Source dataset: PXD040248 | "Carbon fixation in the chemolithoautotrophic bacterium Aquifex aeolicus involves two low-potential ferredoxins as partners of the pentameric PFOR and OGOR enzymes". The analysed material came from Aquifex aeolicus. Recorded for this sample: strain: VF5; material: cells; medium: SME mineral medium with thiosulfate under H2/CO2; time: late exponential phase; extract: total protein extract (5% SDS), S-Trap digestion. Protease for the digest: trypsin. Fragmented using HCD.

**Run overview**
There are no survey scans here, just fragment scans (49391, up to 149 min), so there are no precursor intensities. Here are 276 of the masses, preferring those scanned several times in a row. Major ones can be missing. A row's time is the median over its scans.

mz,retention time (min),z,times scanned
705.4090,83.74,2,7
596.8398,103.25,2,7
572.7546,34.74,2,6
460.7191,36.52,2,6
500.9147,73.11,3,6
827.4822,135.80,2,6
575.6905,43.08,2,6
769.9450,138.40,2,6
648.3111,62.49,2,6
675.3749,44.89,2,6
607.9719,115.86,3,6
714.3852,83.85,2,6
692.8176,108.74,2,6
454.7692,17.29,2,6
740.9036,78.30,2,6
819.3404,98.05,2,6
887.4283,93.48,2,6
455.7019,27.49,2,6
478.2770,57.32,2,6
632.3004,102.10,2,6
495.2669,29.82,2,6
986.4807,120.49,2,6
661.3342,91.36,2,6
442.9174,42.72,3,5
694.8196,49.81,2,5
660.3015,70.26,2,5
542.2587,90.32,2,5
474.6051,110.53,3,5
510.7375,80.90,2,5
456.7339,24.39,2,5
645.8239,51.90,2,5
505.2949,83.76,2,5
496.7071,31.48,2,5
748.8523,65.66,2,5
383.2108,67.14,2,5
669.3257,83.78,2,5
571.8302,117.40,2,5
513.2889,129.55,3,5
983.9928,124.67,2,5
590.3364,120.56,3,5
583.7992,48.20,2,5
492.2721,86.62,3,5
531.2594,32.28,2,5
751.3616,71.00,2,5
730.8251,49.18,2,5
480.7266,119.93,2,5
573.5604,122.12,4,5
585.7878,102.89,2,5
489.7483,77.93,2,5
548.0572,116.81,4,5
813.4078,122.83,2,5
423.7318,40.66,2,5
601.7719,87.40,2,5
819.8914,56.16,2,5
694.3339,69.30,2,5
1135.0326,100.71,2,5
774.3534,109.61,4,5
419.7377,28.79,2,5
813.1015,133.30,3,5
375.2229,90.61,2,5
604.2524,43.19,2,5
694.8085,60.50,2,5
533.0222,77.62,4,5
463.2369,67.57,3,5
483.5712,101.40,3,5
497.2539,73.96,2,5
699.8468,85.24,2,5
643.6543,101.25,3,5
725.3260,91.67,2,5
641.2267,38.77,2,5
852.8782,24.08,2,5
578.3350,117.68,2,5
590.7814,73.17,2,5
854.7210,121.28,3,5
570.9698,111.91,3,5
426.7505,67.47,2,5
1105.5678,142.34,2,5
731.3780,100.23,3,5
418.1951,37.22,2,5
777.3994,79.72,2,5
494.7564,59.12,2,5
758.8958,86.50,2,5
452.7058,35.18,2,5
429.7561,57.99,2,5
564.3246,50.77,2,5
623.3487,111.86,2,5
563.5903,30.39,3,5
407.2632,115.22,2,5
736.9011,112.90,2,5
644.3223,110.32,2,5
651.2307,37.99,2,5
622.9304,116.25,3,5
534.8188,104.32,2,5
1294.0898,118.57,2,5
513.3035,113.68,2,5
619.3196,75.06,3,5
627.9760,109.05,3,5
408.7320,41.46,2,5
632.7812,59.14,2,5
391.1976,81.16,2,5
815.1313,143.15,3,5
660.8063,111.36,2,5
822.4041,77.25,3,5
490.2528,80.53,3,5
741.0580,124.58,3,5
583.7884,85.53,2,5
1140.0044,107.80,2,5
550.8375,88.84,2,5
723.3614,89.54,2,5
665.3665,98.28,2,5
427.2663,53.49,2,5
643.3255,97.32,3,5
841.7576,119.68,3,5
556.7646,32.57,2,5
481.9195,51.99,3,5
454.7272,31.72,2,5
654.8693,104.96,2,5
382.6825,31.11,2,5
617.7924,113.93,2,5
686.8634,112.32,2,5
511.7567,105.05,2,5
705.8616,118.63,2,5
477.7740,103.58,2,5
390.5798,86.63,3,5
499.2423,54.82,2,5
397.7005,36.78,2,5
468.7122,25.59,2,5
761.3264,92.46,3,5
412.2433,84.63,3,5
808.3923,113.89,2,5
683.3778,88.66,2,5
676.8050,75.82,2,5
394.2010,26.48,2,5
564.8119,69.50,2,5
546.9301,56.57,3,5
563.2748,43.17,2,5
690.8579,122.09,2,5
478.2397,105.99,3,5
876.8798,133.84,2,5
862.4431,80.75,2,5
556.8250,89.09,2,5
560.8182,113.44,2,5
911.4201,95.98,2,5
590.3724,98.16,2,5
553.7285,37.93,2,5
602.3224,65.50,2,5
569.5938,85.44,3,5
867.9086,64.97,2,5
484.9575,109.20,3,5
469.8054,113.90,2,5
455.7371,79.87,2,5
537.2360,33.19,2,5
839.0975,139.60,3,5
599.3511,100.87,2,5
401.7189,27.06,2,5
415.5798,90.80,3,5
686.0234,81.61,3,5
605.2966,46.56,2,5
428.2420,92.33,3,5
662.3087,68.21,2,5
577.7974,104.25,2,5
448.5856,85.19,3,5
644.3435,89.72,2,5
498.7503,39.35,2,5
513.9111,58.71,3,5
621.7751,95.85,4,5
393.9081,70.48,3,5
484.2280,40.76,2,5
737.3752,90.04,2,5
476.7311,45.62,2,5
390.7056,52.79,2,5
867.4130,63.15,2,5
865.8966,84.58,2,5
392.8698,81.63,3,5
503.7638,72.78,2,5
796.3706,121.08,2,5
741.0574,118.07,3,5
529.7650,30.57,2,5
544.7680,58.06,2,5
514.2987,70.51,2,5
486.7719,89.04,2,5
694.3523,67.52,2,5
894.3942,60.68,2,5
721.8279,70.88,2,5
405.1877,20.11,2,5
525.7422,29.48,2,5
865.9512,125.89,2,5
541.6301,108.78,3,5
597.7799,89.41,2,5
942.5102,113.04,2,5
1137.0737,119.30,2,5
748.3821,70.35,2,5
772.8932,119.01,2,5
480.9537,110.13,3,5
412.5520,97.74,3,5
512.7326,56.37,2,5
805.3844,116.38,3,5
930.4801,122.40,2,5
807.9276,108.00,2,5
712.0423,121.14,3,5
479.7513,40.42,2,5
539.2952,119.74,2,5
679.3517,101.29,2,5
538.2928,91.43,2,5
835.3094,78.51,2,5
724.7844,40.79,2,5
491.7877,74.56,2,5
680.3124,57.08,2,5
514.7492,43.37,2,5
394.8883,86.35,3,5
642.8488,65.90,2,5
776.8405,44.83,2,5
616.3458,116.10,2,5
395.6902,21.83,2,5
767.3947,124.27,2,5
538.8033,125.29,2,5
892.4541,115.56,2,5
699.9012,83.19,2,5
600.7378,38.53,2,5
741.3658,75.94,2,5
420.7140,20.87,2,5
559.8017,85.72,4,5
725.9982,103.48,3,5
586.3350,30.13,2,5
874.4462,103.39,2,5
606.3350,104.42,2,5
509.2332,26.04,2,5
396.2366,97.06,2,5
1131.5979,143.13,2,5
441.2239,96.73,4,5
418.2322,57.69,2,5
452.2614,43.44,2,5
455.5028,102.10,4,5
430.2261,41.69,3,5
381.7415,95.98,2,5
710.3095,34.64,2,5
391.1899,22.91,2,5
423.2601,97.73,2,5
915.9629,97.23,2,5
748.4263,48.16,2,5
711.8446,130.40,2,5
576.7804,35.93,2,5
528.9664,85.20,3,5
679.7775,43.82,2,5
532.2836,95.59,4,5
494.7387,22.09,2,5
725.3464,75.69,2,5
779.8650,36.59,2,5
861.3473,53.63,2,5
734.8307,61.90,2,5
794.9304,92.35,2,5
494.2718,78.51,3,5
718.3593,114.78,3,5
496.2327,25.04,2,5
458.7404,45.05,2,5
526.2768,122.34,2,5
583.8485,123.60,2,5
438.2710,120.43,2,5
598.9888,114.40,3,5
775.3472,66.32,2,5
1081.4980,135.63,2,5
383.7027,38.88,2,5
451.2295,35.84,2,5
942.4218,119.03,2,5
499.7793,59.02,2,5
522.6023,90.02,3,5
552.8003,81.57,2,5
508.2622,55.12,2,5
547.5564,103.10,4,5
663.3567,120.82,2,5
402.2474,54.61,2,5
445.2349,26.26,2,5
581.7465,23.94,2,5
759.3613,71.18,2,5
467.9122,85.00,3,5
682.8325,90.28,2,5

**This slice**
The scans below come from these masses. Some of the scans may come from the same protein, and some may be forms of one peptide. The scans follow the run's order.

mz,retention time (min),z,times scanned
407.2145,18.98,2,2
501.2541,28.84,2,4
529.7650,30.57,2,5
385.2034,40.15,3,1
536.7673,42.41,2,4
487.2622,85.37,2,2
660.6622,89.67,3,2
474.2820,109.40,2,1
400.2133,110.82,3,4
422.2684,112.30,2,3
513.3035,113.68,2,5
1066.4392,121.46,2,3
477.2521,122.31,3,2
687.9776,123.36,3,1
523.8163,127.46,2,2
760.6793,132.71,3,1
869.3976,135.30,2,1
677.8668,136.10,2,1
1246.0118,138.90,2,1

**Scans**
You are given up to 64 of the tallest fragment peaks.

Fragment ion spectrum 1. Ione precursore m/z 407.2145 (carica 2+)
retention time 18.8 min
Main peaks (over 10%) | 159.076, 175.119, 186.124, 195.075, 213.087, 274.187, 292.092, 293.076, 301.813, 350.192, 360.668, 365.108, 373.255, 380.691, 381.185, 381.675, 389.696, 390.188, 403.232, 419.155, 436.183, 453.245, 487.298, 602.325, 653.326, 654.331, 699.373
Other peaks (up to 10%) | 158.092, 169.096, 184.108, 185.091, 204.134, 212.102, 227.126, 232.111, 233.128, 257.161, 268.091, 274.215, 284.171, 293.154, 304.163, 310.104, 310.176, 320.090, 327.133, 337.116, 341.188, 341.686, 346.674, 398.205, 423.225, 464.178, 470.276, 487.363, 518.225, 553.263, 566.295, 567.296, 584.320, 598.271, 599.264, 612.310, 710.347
What each peak is: 175.119 y1 +R, 274.187 y2 +V, 373.255 y3 +V, 487.298 y4 +N, 602.325 y5 +D, 699.373 y6 +P, 350.192 y6²⁺, 212.102 b2 +NP, 327.133 b3 +D, 158.092 y1-NH3, 257.161 y2-NH3, 470.276 y4-NH3, 584.320 y5-H2O, 293.154 y5-NH3²⁺, 341.188 y6-H2O²⁺, 195.075 b2-NH3, 310.104 b3-NH3, 184.108 a2, 398.205 prec-H2O²⁺, 185.091 internal-PD-CO, 213.087 internal-PD
Shortlist:
1. NPDNVVR | near certain, 99%
Protein: Small ribosomal subunit protein uS5 (rpsE, O67563)

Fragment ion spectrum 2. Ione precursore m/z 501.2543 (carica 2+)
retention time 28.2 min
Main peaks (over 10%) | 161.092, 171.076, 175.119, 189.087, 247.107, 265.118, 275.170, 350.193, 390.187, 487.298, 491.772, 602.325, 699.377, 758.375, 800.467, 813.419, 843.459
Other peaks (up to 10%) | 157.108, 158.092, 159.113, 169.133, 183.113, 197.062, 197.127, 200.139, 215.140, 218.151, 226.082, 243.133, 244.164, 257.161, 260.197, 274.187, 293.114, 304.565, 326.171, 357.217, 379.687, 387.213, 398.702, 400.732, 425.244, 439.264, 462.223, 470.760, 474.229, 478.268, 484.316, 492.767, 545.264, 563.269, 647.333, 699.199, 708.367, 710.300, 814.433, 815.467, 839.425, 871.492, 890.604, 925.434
Against scan 1, this peptide measures about 188.08 Da heavier. Recurring here: scan 1's y1, y2, y4, y5, y6 and y6²⁺.
What each peak is: 175.119 y1 +R, 274.187 y2 +V, 487.298 y4 +NV, 602.325 y5 +D, 699.377 y6 +P, 350.193 y6²⁺, 813.419 y7 +N, 189.087 b2 +ST, 157.108 y1-H2O, 158.092 y1-NH3, 257.161 y2-NH3, 398.702 y7-NH3²⁺, 171.076 b2-H2O, 161.092 a2
Shortlist:
1. STNPDNVVR | near certain, 99%
Protein: Small ribosomal subunit protein uS5 (rpsE, O67563)

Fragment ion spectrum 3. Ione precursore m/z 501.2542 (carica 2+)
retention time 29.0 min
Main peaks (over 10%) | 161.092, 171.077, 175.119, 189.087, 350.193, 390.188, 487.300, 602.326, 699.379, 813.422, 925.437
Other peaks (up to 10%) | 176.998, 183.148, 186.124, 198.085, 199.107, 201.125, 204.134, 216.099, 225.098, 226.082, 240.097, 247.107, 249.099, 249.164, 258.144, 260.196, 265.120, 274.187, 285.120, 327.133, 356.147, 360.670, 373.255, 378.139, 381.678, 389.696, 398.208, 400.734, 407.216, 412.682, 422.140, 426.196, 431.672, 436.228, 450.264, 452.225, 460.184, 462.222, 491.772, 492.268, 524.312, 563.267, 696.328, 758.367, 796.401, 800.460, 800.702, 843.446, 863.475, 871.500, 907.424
The same precursor as scan 2. The peaks in common include scan 2's b2, y1, y2, y4, y5, y6, y6²⁺ and y7.
What each peak is: 175.119 y1 +R, 274.187 y2 +V, 373.255 y3 +V, 487.300 y4 +N, 602.326 y5 +D, 699.379 y6 +P, 350.193 y6²⁺, 813.422 y7 +N, 407.216 y7²⁺, 189.087 b2 +ST, 796.401 y7-NH3, 398.208 y7-H2O²⁺, 171.077 b2-H2O, 285.120 b3-H2O, 161.092 a2, 198.085 internal-TN-H2O, 216.099 internal-TN, 327.133 internal-NPD, 426.196 internal-PDNV
Shortlist:
1. STNPDNVVR | near certain, 99%
Protein: Small ribosomal subunit protein uS5 (rpsE, O67563)

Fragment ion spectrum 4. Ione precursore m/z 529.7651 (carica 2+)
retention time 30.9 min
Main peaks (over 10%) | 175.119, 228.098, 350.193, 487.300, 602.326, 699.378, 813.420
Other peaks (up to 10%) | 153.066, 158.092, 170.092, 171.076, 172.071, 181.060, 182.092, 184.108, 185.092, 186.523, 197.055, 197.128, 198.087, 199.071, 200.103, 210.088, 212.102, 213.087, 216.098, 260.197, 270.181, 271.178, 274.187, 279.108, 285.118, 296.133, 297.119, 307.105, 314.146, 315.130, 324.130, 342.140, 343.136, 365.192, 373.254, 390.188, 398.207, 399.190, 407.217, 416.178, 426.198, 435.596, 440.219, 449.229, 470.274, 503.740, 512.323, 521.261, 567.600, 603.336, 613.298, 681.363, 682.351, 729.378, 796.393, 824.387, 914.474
Against scan 2, the neutral mass is about 57.02 Da heavier. Shared peaks include scan 2's y1, y2, y4, y5, y6, y6²⁺ and y7.
What each peak is: 175.119 y1 +R, 274.187 y2 +V, 373.254 y3 +V, 487.300 y4 +N, 602.326 y5 +D, 699.378 y6 +P, 350.193 y6²⁺, 813.420 y7 +N, 407.217 y7²⁺, 914.474 y8 +T, 158.092 y1-NH3, 470.274 y4-NH3, 681.363 y6-H2O, 682.351 y6-NH3, 796.393 y7-NH3, 398.207 y7-H2O²⁺, 449.229 y8-NH3²⁺, 228.098 b3-H2O, 342.140 b4-H2O, 184.108 internal-NP-CO, 185.092 internal-PD-CO, 198.087 internal-TN-H2O, 212.102 internal-NP, 213.087 internal-PD, 216.098 internal-TN, 426.198 internal-PDNV
Shortlist:
1. GSTNPDNVVR | near certain, 99%
Protein: Small ribosomal subunit protein uS5 (rpsE, O67563)

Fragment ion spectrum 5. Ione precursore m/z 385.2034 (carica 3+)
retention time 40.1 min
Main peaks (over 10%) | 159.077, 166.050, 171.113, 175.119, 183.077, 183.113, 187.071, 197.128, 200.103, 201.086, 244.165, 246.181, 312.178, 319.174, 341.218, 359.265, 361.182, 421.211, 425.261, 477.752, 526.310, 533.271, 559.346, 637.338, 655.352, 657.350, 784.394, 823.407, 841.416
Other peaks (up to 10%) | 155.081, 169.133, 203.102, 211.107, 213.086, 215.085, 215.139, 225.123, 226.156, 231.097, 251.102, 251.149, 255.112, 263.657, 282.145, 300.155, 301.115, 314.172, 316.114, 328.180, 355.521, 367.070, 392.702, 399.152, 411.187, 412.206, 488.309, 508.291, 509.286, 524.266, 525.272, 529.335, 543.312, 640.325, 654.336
What each peak is: 175.119 y1 +R, 312.178 y2 +H, 425.261 y3 +I, 526.310 y4 +T, 263.657 y4²⁺, 655.352 y5 +E, 328.180 y5²⁺, 784.394 y6 +E, 392.702 y6²⁺, 841.416 y7 +G, 421.211 y7²⁺, 477.752 y8²⁺ +I, 200.103 b2 +AQ, 509.286 y4-NH3, 637.338 y5-H2O, 319.174 y5-H2O²⁺, 823.407 y7-H2O, 412.206 y7-H2O²⁺, 533.271 y9-NH3²⁺, 183.077 b2-NH3, 159.077 internal-GE-CO, 171.113 internal-IG, 187.071 internal-GE, 197.128 internal-TI-H2O, 203.102 internal-ET-CO, 213.086 internal-ET-H2O, 215.139 internal-TI, 231.097 internal-ET, 251.149 internal-IH, 282.145 internal-IGE-H2O, 300.155 internal-IGE, 316.114 internal-GEE
Shortlist:
1. AQIGEETIHR | near certain, 99%
Protein: Spermatogenesis-associated protein 20-like TRX domain-containing protein (aq_2146, O67902)

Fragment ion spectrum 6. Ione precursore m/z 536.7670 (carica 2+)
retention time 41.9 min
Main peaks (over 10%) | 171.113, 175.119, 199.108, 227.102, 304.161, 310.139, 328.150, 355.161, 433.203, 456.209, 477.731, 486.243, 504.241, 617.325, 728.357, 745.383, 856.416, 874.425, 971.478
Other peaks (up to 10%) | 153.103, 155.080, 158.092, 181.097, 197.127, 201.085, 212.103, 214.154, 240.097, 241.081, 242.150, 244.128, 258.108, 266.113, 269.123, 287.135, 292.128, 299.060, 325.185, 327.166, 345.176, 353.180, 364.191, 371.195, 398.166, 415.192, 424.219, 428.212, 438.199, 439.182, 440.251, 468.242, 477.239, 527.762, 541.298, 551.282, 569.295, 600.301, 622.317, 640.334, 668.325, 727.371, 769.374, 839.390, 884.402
What each peak is: 175.119 y1 +R, 304.161 y2 +E, 433.203 y3 +E, 504.241 y4 +A, 617.325 y5 +I, 745.383 y6 +Q, 874.425 y7 +E, 971.478 y8 +P, 486.243 y8²⁺, 199.108 b2 +TP, 328.150 b3 +E, 456.209 b4 +Q, 569.295 b5 +I, 640.334 b6 +A, 769.374 b7 +E, 158.092 y1-NH3, 287.135 y2-NH3, 415.192 y3-H2O, 600.301 y5-NH3, 727.371 y6-H2O, 728.357 y6-NH3, 364.191 y6-H2O²⁺, 856.416 y7-H2O, 477.239 y8-H2O²⁺, 477.731 y8-NH3²⁺, 181.097 b2-H2O, 310.139 b3-H2O, 438.199 b4-H2O, 439.182 b4-NH3, 551.282 b5-H2O, 622.317 b6-H2O, 171.113 a2, 428.212 a4, 541.298 a5, 527.762 prec-H2O²⁺, 201.085 internal-AE, 214.154 internal-QI-CO, 227.102 internal-PE, 240.097 internal-EQ-H2O, 242.150 internal-QI, 258.108 internal-EQ, 353.180 internal-EQI-H2O, 355.161 internal-PEQ, 371.195 internal-EQI, 468.242 internal-PEQI, 668.325 internal-PEQIAE
Shortlist:
1. TPEQIAEER | near certain, 99%
Protein: Small ribosomal subunit protein uS5 (rpsE, O67563)

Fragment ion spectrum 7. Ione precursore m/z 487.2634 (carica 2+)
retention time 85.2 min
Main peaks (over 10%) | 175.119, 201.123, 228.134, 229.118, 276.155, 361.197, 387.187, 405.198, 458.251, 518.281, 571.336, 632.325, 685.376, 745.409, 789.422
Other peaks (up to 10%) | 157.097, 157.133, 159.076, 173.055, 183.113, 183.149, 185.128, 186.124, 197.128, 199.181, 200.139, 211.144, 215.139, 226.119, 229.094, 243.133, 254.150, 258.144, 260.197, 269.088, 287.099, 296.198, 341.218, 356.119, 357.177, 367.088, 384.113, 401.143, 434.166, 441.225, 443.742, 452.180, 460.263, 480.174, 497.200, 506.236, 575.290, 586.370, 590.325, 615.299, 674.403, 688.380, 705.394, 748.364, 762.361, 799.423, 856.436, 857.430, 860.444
What each peak is: 276.155 y2 +EK, 405.198 y3 +E, 518.281 y4 +I, 632.325 y5 +N, 745.409 y6 +I, 229.118 b2 +DL, 258.144 y2-H2O, 387.187 y3-H2O, 615.299 y5-NH3, 201.123 a2, 341.218 internal-LIN, 357.177 internal-NIE
Shortlist:
1. DLINIEEK | near certain, 99%
Protein: Putative HTH-type transcriptional regulator aq_268 (aq_268, O66625)

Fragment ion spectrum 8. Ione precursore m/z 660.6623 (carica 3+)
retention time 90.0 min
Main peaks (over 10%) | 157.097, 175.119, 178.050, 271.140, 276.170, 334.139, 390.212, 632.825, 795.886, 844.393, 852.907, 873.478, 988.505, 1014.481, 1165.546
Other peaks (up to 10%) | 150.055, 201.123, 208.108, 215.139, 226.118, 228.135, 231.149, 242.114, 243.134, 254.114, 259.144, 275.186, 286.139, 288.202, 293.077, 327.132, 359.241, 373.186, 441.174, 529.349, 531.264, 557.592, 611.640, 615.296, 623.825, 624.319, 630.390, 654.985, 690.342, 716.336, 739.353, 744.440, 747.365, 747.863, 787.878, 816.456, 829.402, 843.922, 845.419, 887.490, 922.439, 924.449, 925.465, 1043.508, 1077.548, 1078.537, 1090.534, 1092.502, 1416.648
What each peak is: -
Shortlist: unidentified

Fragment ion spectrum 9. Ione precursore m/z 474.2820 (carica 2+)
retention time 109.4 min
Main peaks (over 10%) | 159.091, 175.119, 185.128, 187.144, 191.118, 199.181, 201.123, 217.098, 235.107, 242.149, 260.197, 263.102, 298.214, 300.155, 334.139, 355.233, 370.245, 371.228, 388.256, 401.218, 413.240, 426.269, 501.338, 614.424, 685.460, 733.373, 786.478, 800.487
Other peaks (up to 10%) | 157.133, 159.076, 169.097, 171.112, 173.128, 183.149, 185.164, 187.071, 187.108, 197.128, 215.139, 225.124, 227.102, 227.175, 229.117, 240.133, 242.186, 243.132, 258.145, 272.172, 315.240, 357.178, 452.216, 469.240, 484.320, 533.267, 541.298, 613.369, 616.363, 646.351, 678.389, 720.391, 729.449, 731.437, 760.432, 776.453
What each peak is: 260.197 y2 +LK, 388.256 y3 +Q, 501.338 y4 +L, 614.424 y5 +L, 685.460 y6 +A, 800.487 y7 +D, 263.102 b2 +FD, 334.139 b3 +A, 242.186 y2-H2O, 370.245 y3-H2O, 371.228 y3-NH3, 235.107 a2, 157.133 internal-AL-CO, 159.076 internal-DA-CO, 185.128 internal-AL, 187.071 internal-DA, 199.181 internal-LL-CO, 227.175 internal-LL, 242.149 internal-LQ, 298.214 internal-ALL, 300.155 internal-DAL, 355.233 internal-LLQ, 413.240 internal-DALL, 426.269 internal-ALLQ
Shortlist:
1. FDALLQLK | near certain, 99%
Protein: Small ribosomal subunit protein uS5 (rpsE, O67563)

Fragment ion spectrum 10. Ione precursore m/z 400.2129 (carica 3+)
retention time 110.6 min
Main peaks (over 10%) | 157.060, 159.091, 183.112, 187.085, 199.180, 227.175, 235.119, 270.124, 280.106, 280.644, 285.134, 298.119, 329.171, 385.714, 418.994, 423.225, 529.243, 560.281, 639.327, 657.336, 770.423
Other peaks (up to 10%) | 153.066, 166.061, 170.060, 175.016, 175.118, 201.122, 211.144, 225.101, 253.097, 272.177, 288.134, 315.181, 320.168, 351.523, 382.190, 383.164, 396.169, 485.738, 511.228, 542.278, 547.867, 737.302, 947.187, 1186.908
What each peak is: 423.225 y3 +FEK, 560.281 y4 +H, 280.644 y4²⁺, 657.336 y5 +P, 329.171 y5²⁺, 770.423 y6 +L, 385.714 y6²⁺, 542.278 y4-H2O, 639.327 y5-H2O, 320.168 y5-H2O²⁺, 298.119 b2-H2O, 288.134 a2, 199.180 internal-IL-CO, 211.144 internal-LP, 227.175 internal-IL, 235.119 internal-PH, 285.134 internal-HF, 382.190 internal-PHF, 511.228 internal-PHFE, 159.091 immonium W
Shortlist:
1. EWILPHFEK | near certain, 99%
Protein: Spermatogenesis-associated protein 20-like TRX domain-containing protein (aq_2146, O67902)

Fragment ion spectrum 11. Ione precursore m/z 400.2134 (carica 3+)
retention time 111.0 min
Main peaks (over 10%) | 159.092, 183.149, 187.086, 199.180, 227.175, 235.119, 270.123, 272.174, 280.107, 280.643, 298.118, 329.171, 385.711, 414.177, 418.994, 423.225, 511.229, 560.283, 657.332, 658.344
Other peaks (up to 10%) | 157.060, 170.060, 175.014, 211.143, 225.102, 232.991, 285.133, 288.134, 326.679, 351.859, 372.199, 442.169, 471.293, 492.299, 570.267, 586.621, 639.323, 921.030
The same precursor as scan 10 and at about the same time. The peaks in common include scan 10's y3, y4, y4²⁺, y5, y5²⁺ and y6²⁺.
What each peak is: 423.225 y3 +FEK, 560.283 y4 +H, 280.643 y4²⁺, 657.332 y5 +P, 329.171 y5²⁺, 385.711 y6²⁺ +L, 639.323 y5-H2O, 298.118 b2-H2O, 288.134 a2, 183.149 internal-LP-CO, 199.180 internal-IL-CO, 211.143 internal-LP, 227.175 internal-IL, 235.119 internal-PH, 285.133 internal-HF, 414.177 internal-HFE, 511.229 internal-PHFE, 159.092 immonium W
Shortlist:
1. EWILPHFEK | near certain, 99%
Protein: Spermatogenesis-associated protein 20-like TRX domain-containing protein (aq_2146, O67902)

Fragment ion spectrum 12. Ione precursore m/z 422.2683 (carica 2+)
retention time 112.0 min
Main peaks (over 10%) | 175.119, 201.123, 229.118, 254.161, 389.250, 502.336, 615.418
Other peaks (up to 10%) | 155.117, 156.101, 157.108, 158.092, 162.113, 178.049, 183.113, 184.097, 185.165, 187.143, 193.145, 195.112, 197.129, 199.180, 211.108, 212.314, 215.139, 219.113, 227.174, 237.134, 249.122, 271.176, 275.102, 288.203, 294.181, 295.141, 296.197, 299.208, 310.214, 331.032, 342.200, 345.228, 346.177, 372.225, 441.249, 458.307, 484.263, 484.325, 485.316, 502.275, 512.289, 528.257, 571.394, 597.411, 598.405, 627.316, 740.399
What each peak is: 175.119 y1 +R, 288.203 y2 +I, 389.250 y3 +T, 502.336 y4 +L, 615.418 y5 +L, 229.118 b2 +DL, 342.200 b3 +L, 157.108 y1-H2O, 158.092 y1-NH3, 271.176 y2-NH3, 372.225 y3-NH3, 484.325 y4-H2O, 597.411 y5-H2O, 299.208 y5-H2O²⁺, 211.108 b2-H2O, 201.123 a2, 187.143 internal-LT-CO, 197.129 internal-LT-H2O, 199.180 internal-LL-CO, 215.139 internal-LT, 227.174 internal-LL
Shortlist:
1. DLLLTIR | near certain, 99%
Protein: Spermatogenesis-associated protein 20-like TRX domain-containing protein (aq_2146, O67902)

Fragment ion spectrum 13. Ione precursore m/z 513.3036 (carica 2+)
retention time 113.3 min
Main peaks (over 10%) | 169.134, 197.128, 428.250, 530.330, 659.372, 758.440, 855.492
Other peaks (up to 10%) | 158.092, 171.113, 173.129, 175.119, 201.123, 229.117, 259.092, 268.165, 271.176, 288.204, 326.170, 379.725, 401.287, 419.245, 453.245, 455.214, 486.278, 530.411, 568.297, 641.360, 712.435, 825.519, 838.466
What each peak is: 175.119 y1 +R, 288.204 y2 +L, 401.287 y3 +I, 530.330 y4 +E, 659.372 y5 +E, 758.440 y6 +V, 379.725 y6²⁺, 855.492 y7 +P, 428.250 y7²⁺, 171.113 b2 +GL, 268.165 b3 +P, 158.092 y1-NH3, 271.176 y2-NH3, 641.360 y5-H2O, 838.466 y7-NH3, 419.245 y7-H2O²⁺, 169.134 internal-PV-CO, 197.128 internal-PV, 201.123 internal-VE-CO, 229.117 internal-VE, 259.092 internal-EE, 326.170 internal-PVE, 455.214 internal-PVEE, 568.297 internal-PVEEI
Shortlist:
1. GLPVEEILR | near certain, 99%
Protein: Small ribosomal subunit protein uS5 (rpsE, O67563)

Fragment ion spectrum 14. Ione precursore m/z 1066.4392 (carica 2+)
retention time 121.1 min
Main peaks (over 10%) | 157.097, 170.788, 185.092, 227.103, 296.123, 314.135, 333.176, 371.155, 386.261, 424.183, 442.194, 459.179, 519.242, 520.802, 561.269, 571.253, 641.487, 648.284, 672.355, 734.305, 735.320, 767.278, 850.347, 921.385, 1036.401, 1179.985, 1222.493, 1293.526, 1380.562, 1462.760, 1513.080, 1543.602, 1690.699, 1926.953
What each peak is: 333.176 y3 +EGK, 519.242 y5 +GE, 648.284 y6 +E, 735.320 y7 +S, 850.347 y8 +D, 921.385 y9 +A, 1036.401 y10 +D, 1222.493 y11 +W, 1293.526 y12 +A, 1380.562 y13 +S, 1543.602 y14 +Y, 1690.699 y15 +F, 185.092 b2 +SP, 314.135 b3 +E, 371.155 b4 +G, 442.194 b5 +A, 296.123 b3-H2O, 424.183 b5-H2O, 571.253 b6-H2O, 734.305 b7-H2O, 157.097 a2, 227.103 internal-PE
Shortlist:
1. SPEGAFYSAWDADSEGEEGK | near certain, 99%
Protein: Spermatogenesis-associated protein 20-like TRX domain-containing protein (aq_2146, O67902)

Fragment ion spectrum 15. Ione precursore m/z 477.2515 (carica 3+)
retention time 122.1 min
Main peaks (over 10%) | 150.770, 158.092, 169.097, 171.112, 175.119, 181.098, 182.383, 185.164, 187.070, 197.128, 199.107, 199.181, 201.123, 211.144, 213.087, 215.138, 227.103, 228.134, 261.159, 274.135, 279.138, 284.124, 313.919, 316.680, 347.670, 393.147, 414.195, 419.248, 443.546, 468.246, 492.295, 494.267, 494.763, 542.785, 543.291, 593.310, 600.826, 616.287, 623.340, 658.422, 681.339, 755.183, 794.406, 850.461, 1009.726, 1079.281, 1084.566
What each peak is: 175.119 y1 +R, 492.295 y4 +FLG, 623.340 y5 +M, 850.461 y7 +NL, 494.267 y8²⁺ +H, 1084.566 y9 +P, 542.785 y9²⁺, 593.310 y10²⁺ +T, 347.670 b6²⁺, 158.092 y1-NH3, 543.291 y9²⁺ iso1
Shortlist:
1. FPTPHNLMFLGR | near certain, 99%
Protein: Spermatogenesis-associated protein 20-like TRX domain-containing protein (aq_2146, O67902)

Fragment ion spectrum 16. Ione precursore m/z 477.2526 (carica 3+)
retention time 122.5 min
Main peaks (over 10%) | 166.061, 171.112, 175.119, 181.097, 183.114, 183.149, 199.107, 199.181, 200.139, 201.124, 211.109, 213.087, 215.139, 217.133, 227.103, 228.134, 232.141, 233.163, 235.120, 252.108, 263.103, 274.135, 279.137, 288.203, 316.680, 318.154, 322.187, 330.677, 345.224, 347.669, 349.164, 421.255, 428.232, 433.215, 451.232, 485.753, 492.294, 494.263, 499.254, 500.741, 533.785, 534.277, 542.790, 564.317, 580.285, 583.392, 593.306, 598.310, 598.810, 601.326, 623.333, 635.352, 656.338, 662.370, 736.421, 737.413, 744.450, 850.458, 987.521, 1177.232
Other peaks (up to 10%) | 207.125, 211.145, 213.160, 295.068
The same precursor as scan 15 and at about the same time. Recurring here: that scan's b6²⁺, y1, y4, y5, y7, y8²⁺ and y9²⁺.
What each peak is: 175.119 y1 +R, 232.141 y2 +G, 345.224 y3 +L, 492.294 y4 +F, 623.333 y5 +M, 736.421 y6 +L, 850.458 y7 +N, 987.521 y8 +H, 494.263 y8²⁺, 542.790 y9²⁺ +P, 428.232 y11³⁺ +PT, 580.285 b5, 347.669 b6²⁺ +N, 485.753 y8-NH3²⁺, 534.277 y9-NH3²⁺, 217.133 a2, 171.112 internal-LG, 181.097 internal-PT-H2O, 199.107 internal-PT, 200.139 internal-NL-CO, 207.125 internal-PH-CO, 228.134 internal-NL, 235.120 internal-PH, 252.108 internal-HN, 349.164 internal-PHN
Shortlist:
1. FPTPHNLMFLGR | near certain, 99%
Protein: Spermatogenesis-associated protein 20-like TRX domain-containing protein (aq_2146, O67902)

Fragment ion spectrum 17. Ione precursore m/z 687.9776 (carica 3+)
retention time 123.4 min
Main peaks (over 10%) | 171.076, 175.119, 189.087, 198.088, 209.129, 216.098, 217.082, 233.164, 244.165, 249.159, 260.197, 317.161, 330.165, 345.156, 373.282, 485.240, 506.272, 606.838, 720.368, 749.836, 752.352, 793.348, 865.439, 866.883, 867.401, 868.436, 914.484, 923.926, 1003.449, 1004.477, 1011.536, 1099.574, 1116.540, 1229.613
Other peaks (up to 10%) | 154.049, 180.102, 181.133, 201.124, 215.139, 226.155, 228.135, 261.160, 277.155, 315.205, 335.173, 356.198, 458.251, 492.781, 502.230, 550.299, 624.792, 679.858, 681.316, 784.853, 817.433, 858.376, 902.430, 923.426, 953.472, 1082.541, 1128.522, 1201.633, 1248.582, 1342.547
What each peak is: 244.165 y2 +PK, 315.205 y3 +A, 720.368 y8, 1248.582 y12, 624.792 y12²⁺, 749.836 y14²⁺ +SY, 793.348 y15²⁺ +S, 866.883 y16²⁺ +F, 923.426 y17²⁺ +L, 217.082 b2 +SE, 330.165 b3 +L, 1342.547 b11, 226.155 y2-H2O, 858.376 y16-NH3²⁺, 189.087 a2, 198.088 internal-GSA-H2O, 216.098 internal-GSA, 923.926 y17²⁺ iso1
Shortlist:
1. SELFSSYDEHFGGFGSAPK | near certain, 99%
Protein: Spermatogenesis-associated protein 20-like TRX domain-containing protein (aq_2146, O67902)

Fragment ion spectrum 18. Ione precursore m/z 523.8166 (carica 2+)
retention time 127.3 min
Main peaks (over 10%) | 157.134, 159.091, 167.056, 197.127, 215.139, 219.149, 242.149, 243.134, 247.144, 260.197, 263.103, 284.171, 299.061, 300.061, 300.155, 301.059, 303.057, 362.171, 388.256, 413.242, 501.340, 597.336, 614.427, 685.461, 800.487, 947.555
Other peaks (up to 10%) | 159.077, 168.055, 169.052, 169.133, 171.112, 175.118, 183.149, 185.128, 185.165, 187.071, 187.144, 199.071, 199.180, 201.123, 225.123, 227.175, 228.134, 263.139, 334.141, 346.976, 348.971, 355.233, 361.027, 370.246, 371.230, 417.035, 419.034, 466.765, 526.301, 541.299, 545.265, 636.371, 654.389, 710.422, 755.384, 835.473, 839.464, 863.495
Relative to scan 9, this peptide measures about 99.07 Da heavier. Recurring here: that scan's y2, y3, y4, y5, y6 and y7. Moved by the same mass: that scan's b2 to 362.171 (b3 here).
What each peak is: 260.197 y2 +LK, 388.256 y3 +Q, 501.340 y4 +L, 614.427 y5 +L, 685.461 y6 +A, 800.487 y7 +D, 947.555 y8 +F, 247.144 b2 +VF, 362.171 b3 +D, 370.246 y3-H2O, 371.230 y3-NH3, 219.149 a2, 157.134 internal-AL-CO, 159.077 internal-DA-CO, 185.128 internal-AL, 187.071 internal-DA, 199.180 internal-LL-CO, 227.175 internal-LL, 242.149 internal-LQ, 263.103 internal-FD, 300.155 internal-DAL, 334.141 internal-FDA, 355.233 internal-LLQ, 413.242 internal-DALL
Shortlist:
1. VFDALLQLK | near certain, 99%
Protein: Small ribosomal subunit protein uS5 (rpsE, O67563)

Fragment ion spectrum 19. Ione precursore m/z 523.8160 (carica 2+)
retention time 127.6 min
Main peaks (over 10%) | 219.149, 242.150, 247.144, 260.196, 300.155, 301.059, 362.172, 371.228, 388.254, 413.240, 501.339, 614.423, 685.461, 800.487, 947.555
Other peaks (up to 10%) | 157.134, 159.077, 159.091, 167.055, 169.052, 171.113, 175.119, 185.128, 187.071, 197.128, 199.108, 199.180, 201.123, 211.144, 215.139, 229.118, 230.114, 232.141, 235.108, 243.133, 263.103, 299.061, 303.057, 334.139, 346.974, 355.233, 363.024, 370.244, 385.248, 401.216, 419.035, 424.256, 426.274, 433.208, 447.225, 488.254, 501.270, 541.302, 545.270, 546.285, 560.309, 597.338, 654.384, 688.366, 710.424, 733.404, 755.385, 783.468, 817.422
The same precursor as scan 18 and at about the same time. Shared peaks include scan 18's b3, y2, y3, y4, y5, y6, y7 and y8.
What each peak is: 260.196 y2 +LK, 388.254 y3 +Q, 501.339 y4 +L, 614.423 y5 +L, 685.461 y6 +A, 800.487 y7 +D, 947.555 y8 +F, 247.144 b2 +VF, 362.172 b3 +D, 433.208 b4 +A, 370.244 y3-H2O, 371.228 y3-NH3, 783.468 y7-NH3, 219.149 a2, 157.134 internal-AL-CO, 159.077 internal-DA-CO, 185.128 internal-AL, 187.071 internal-DA, 235.108 internal-FD-CO, 242.150 internal-LQ, 263.103 internal-FD, 300.155 internal-DAL, 334.139 internal-FDA, 355.233 internal-LLQ, 413.240 internal-DALL, 426.274 internal-ALLQ, 447.225 internal-FDAL
Shortlist:
1. VFDALLQLK | near certain, 99%
Protein: Small ribosomal subunit protein uS5 (rpsE, O67563)

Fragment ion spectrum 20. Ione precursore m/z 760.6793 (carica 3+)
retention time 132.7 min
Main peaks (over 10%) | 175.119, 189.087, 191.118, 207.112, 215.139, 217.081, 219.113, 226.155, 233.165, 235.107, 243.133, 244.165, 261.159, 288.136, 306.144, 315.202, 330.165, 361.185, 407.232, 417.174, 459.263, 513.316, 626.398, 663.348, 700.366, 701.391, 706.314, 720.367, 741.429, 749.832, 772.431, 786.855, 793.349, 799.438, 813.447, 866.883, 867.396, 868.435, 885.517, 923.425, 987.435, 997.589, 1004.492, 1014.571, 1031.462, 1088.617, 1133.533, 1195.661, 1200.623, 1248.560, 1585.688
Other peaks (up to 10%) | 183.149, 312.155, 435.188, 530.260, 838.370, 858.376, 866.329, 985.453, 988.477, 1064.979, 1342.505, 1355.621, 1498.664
Against scan 17, this peptide measures about 218.11 Da heavier. The peaks in common include scan 17's y2, y3, y8, y12, y14²⁺, y15²⁺, y16²⁺ and y17²⁺. Moved by the same mass: scan 17's b2 to 435.188 (b4 here).
What each peak is: 244.165 y2 +PK, 315.202 y3 +A, 663.348 y7, 720.367 y8 +G, 1004.492 y10 +HF, 1133.533 y11 +E, 1248.560 y12 +D, 706.314 y13²⁺ +Y, 1498.664 y14 +S, 749.832 y14²⁺, 1585.688 y15 +S, 793.349 y15²⁺, 866.883 y16²⁺ +F, 923.425 y17²⁺ +L, 1031.462 y19²⁺ +SE, 219.113 b2 +AF, 306.144 b3 +S, 435.188 b4 +E, 226.155 y2-H2O, 858.376 y16-NH3²⁺, 288.136 b3-H2O, 417.174 b4-H2O, 530.260 b5-H2O, 191.118 a2, 189.087 internal-SE-CO, 207.112 internal-FS-CO, 215.139 internal-EL-CO, 217.081 internal-SE, 233.165 internal-LF-CO, 235.107 internal-FS, 243.133 internal-EL, 261.159 internal-LF, 312.155 internal-SEL-H2O, 330.165 internal-SEL
Shortlist:
1. AFSELFSSYDEHFGGFGSAPK | near certain, 99%
Protein: Spermatogenesis-associated protein 20-like TRX domain-containing protein (aq_2146, O67902)

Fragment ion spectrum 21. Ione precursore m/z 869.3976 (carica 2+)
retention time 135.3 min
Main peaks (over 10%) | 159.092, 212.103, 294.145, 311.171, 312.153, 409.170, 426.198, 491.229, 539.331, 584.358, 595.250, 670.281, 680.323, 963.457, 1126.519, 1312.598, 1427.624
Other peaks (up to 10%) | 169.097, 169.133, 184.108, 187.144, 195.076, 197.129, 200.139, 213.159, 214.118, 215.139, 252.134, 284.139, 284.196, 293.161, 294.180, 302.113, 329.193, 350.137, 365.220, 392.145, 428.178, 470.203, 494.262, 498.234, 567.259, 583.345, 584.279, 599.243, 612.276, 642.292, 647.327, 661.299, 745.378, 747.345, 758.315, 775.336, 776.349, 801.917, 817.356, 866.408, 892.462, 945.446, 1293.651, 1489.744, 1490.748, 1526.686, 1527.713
What each peak is: 294.180 y2 +FK, 365.220 y3 +A, 494.262 y4 +E, 680.323 y6 +GE, 866.408 y7 +W, 963.457 y8 +P, 1126.519 y9 +Y, 1312.598 y10 +W, 1427.624 y11 +D, 1526.686 y12 +V, 212.103 b2 +NP, 311.171 b3 +V, 426.198 b4 +D, 612.276 b5 +W, 775.336 b6 +Y, 945.446 y8-H2O, 195.076 b2-NH3, 293.161 b3-H2O, 294.145 b3-NH3, 409.170 b4-NH3, 595.250 b5-NH3, 758.315 b6-NH3, 184.108 a2, 584.279 a5, 747.345 a6, 169.133 internal-PV-CO, 197.129 internal-PV, 284.139 internal-PW, 302.113 internal-DW, 312.153 internal-PVD, 470.203 internal-PWGE, 498.234 internal-PVDW, 599.243 internal-PWGEE, 661.299 internal-PVDWY, 670.281 internal-PWGEEA, 159.092 immonium W
Shortlist:
1. NPVDWYPWGEEAFK | near certain, 99%
Protein: Spermatogenesis-associated protein 20-like TRX domain-containing protein (aq_2146, O67902)

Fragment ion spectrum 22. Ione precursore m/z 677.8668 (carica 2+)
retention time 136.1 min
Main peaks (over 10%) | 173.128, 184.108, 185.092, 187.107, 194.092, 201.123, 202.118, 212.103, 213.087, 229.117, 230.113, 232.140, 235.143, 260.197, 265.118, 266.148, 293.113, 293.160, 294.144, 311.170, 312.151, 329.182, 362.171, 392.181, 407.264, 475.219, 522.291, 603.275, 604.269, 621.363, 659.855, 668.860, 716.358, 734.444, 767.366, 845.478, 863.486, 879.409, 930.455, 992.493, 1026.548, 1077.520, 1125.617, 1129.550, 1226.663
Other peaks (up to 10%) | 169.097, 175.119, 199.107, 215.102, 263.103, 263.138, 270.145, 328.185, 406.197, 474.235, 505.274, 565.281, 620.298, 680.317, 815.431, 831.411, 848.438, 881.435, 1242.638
What each peak is: 260.197 y2 +LK, 407.264 y3 +F, 522.291 y4 +D, 621.363 y5 +V, 734.444 y6 +I, 863.486 y7 +E, 1026.548 y8 +Y, 1125.617 y9 +V, 1226.663 y10 +T, 230.113 b2 +QT, 329.182 b3 +V, 845.478 y7-H2O, 212.103 b2-H2O, 213.087 b2-NH3, 311.170 b3-H2O, 312.151 b3-NH3, 474.235 b4-H2O, 475.219 b4-NH3, 603.275 b5-H2O, 716.358 b6-H2O, 815.431 b7-H2O, 930.455 b8-H2O, 1077.520 b9-H2O, 202.118 a2, 668.860 prec-H2O²⁺, 173.128 internal-TV-CO, 187.107 internal-VD-CO, 201.123 internal-TV, 215.102 internal-VD, 235.143 internal-VY-CO, 263.103 internal-DF, 263.138 internal-VY, 265.118 internal-YE-CO, 293.113 internal-YE, 328.185 internal-IVD, 362.171 internal-VDF, 392.181 internal-VYE, 406.197 internal-YEI
Shortlist:
1. QTVYEIVDFLK | near certain, 99%
Protein: Spermatogenesis-associated protein 20-like TRX domain-containing protein (aq_2146, O67902)

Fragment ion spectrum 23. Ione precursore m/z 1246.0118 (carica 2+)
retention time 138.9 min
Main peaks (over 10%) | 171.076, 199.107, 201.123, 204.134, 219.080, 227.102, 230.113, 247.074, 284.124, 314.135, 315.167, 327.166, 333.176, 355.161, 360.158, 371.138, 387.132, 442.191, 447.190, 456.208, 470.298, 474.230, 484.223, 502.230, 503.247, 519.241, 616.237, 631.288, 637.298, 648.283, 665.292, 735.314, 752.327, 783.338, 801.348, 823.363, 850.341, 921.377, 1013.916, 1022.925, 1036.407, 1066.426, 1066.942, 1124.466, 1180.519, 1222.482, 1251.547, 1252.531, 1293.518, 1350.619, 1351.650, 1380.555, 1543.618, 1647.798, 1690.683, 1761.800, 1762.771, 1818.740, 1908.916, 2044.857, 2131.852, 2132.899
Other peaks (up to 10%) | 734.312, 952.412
Compared with scan 14, this peptide measures about 359.15 Da heavier. Recurring here: scan 14's y8, y9, y10, y11, y12, y13, y14 and y15. Shifted by that mass: that scan's b5 to 801.348 (b8 here).
What each peak is: 204.134 y2 +GK, 333.176 y3 +E, 519.241 y5 +GE, 648.283 y6 +E, 735.314 y7 +S, 850.341 y8 +D, 921.377 y9 +A, 1036.407 y10 +D, 1222.482 y11 +W, 1293.518 y12 +A, 1380.555 y13 +S, 1543.618 y14 +Y, 1690.683 y15 +F, 1818.740 y17 +GA, 2044.857 y19 +PE, 1022.925 y19²⁺, 2131.852 y20 +S, 1066.426 y20²⁺, 247.074 b2 +DM, 360.158 b3 +L, 447.190 b4 +S, 801.348 b8, 315.167 y3-H2O, 1013.916 y19-H2O²⁺, 783.338 b8-H2O, 219.080 a2, 199.107 internal-PE-CO, 201.123 internal-LS, 227.102 internal-PE, 284.124 internal-PEG, 314.135 internal-SPE, 355.161 internal-PEGA, 502.230 internal-PEGAF, 665.292 internal-PEGAFY
Shortlist:
1. DMLSPEGAFYSAWDADSEGEEGK | near certain, 99%
Protein: Spermatogenesis-associated protein 20-like TRX domain-containing protein (aq_2146, O67902)
Probably co-isolated: IIGSLVFNPTVVAVEGNYDDVNR [z=2] - 952.412 y8, 1180.519 y10, 1350.619 y12, 1647.798 y15, 1908.916 y17

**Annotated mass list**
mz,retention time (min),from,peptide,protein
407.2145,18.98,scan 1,NPDNVVR,rpsE
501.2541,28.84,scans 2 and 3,STNPDNVVR,rpsE
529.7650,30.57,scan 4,GSTNPDNVVR,rpsE
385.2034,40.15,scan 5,AQIGEETIHR,Spermatogenesis-associated protein 20-like TRX domain-containing protein (O67902)
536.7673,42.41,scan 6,TPEQIAEER,rpsE
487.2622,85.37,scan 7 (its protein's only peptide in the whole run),DLINIEEK,aq_268 (rests on one peptide)
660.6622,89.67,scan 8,unlabelled,-
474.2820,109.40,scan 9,FDALLQLK,rpsE
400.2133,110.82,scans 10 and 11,EWILPHFEK,Spermatogenesis-associated protein 20-like TRX domain-containing protein (O67902)
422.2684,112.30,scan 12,DLLLTIR,Spermatogenesis-associated protein 20-like TRX domain-containing protein (O67902)
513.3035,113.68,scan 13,GLPVEEILR,rpsE
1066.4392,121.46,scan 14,SPEGAFYSAWDADSEGEEGK,Spermatogenesis-associated protein 20-like TRX domain-containing protein (O67902)
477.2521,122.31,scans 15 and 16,FPTPHNLMFLGR,Spermatogenesis-associated protein 20-like TRX domain-containing protein (O67902)
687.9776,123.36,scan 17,SELFSSYDEHFGGFGSAPK,Spermatogenesis-associated protein 20-like TRX domain-containing protein (O67902)
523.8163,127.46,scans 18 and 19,VFDALLQLK,rpsE
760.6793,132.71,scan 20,AFSELFSSYDEHFGGFGSAPK,Spermatogenesis-associated protein 20-like TRX domain-containing protein (O67902)
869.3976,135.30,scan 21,NPVDWYPWGEEAFK,Spermatogenesis-associated protein 20-like TRX domain-containing protein (O67902)
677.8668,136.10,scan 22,QTVYEIVDFLK,Spermatogenesis-associated protein 20-like TRX domain-containing protein (O67902)
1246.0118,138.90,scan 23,DMLSPEGAFYSAWDADSEGEEGK,Spermatogenesis-associated protein 20-like TRX domain-containing protein (O67902)

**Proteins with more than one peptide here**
- Scans 1, 2, 3, 4, 6, 9, 13, 18 and 19: 7 peptides of Small ribosomal subunit protein uS5 (rpsE, O67563). These scans cover residues 146-155 and 157-183 of its 208 residues.
- Scans 5, 10, 11, 12, 14, 15, 16, 17, 20, 21, 22 and 23: 10 peptides of Spermatogenesis-associated protein 20-like TRX domain-containing protein (aq_2146, O67902). These scans cover residues 22-35, 139-145, 176-218, 260-268, 294-304 and 306-328 of its 692 residues.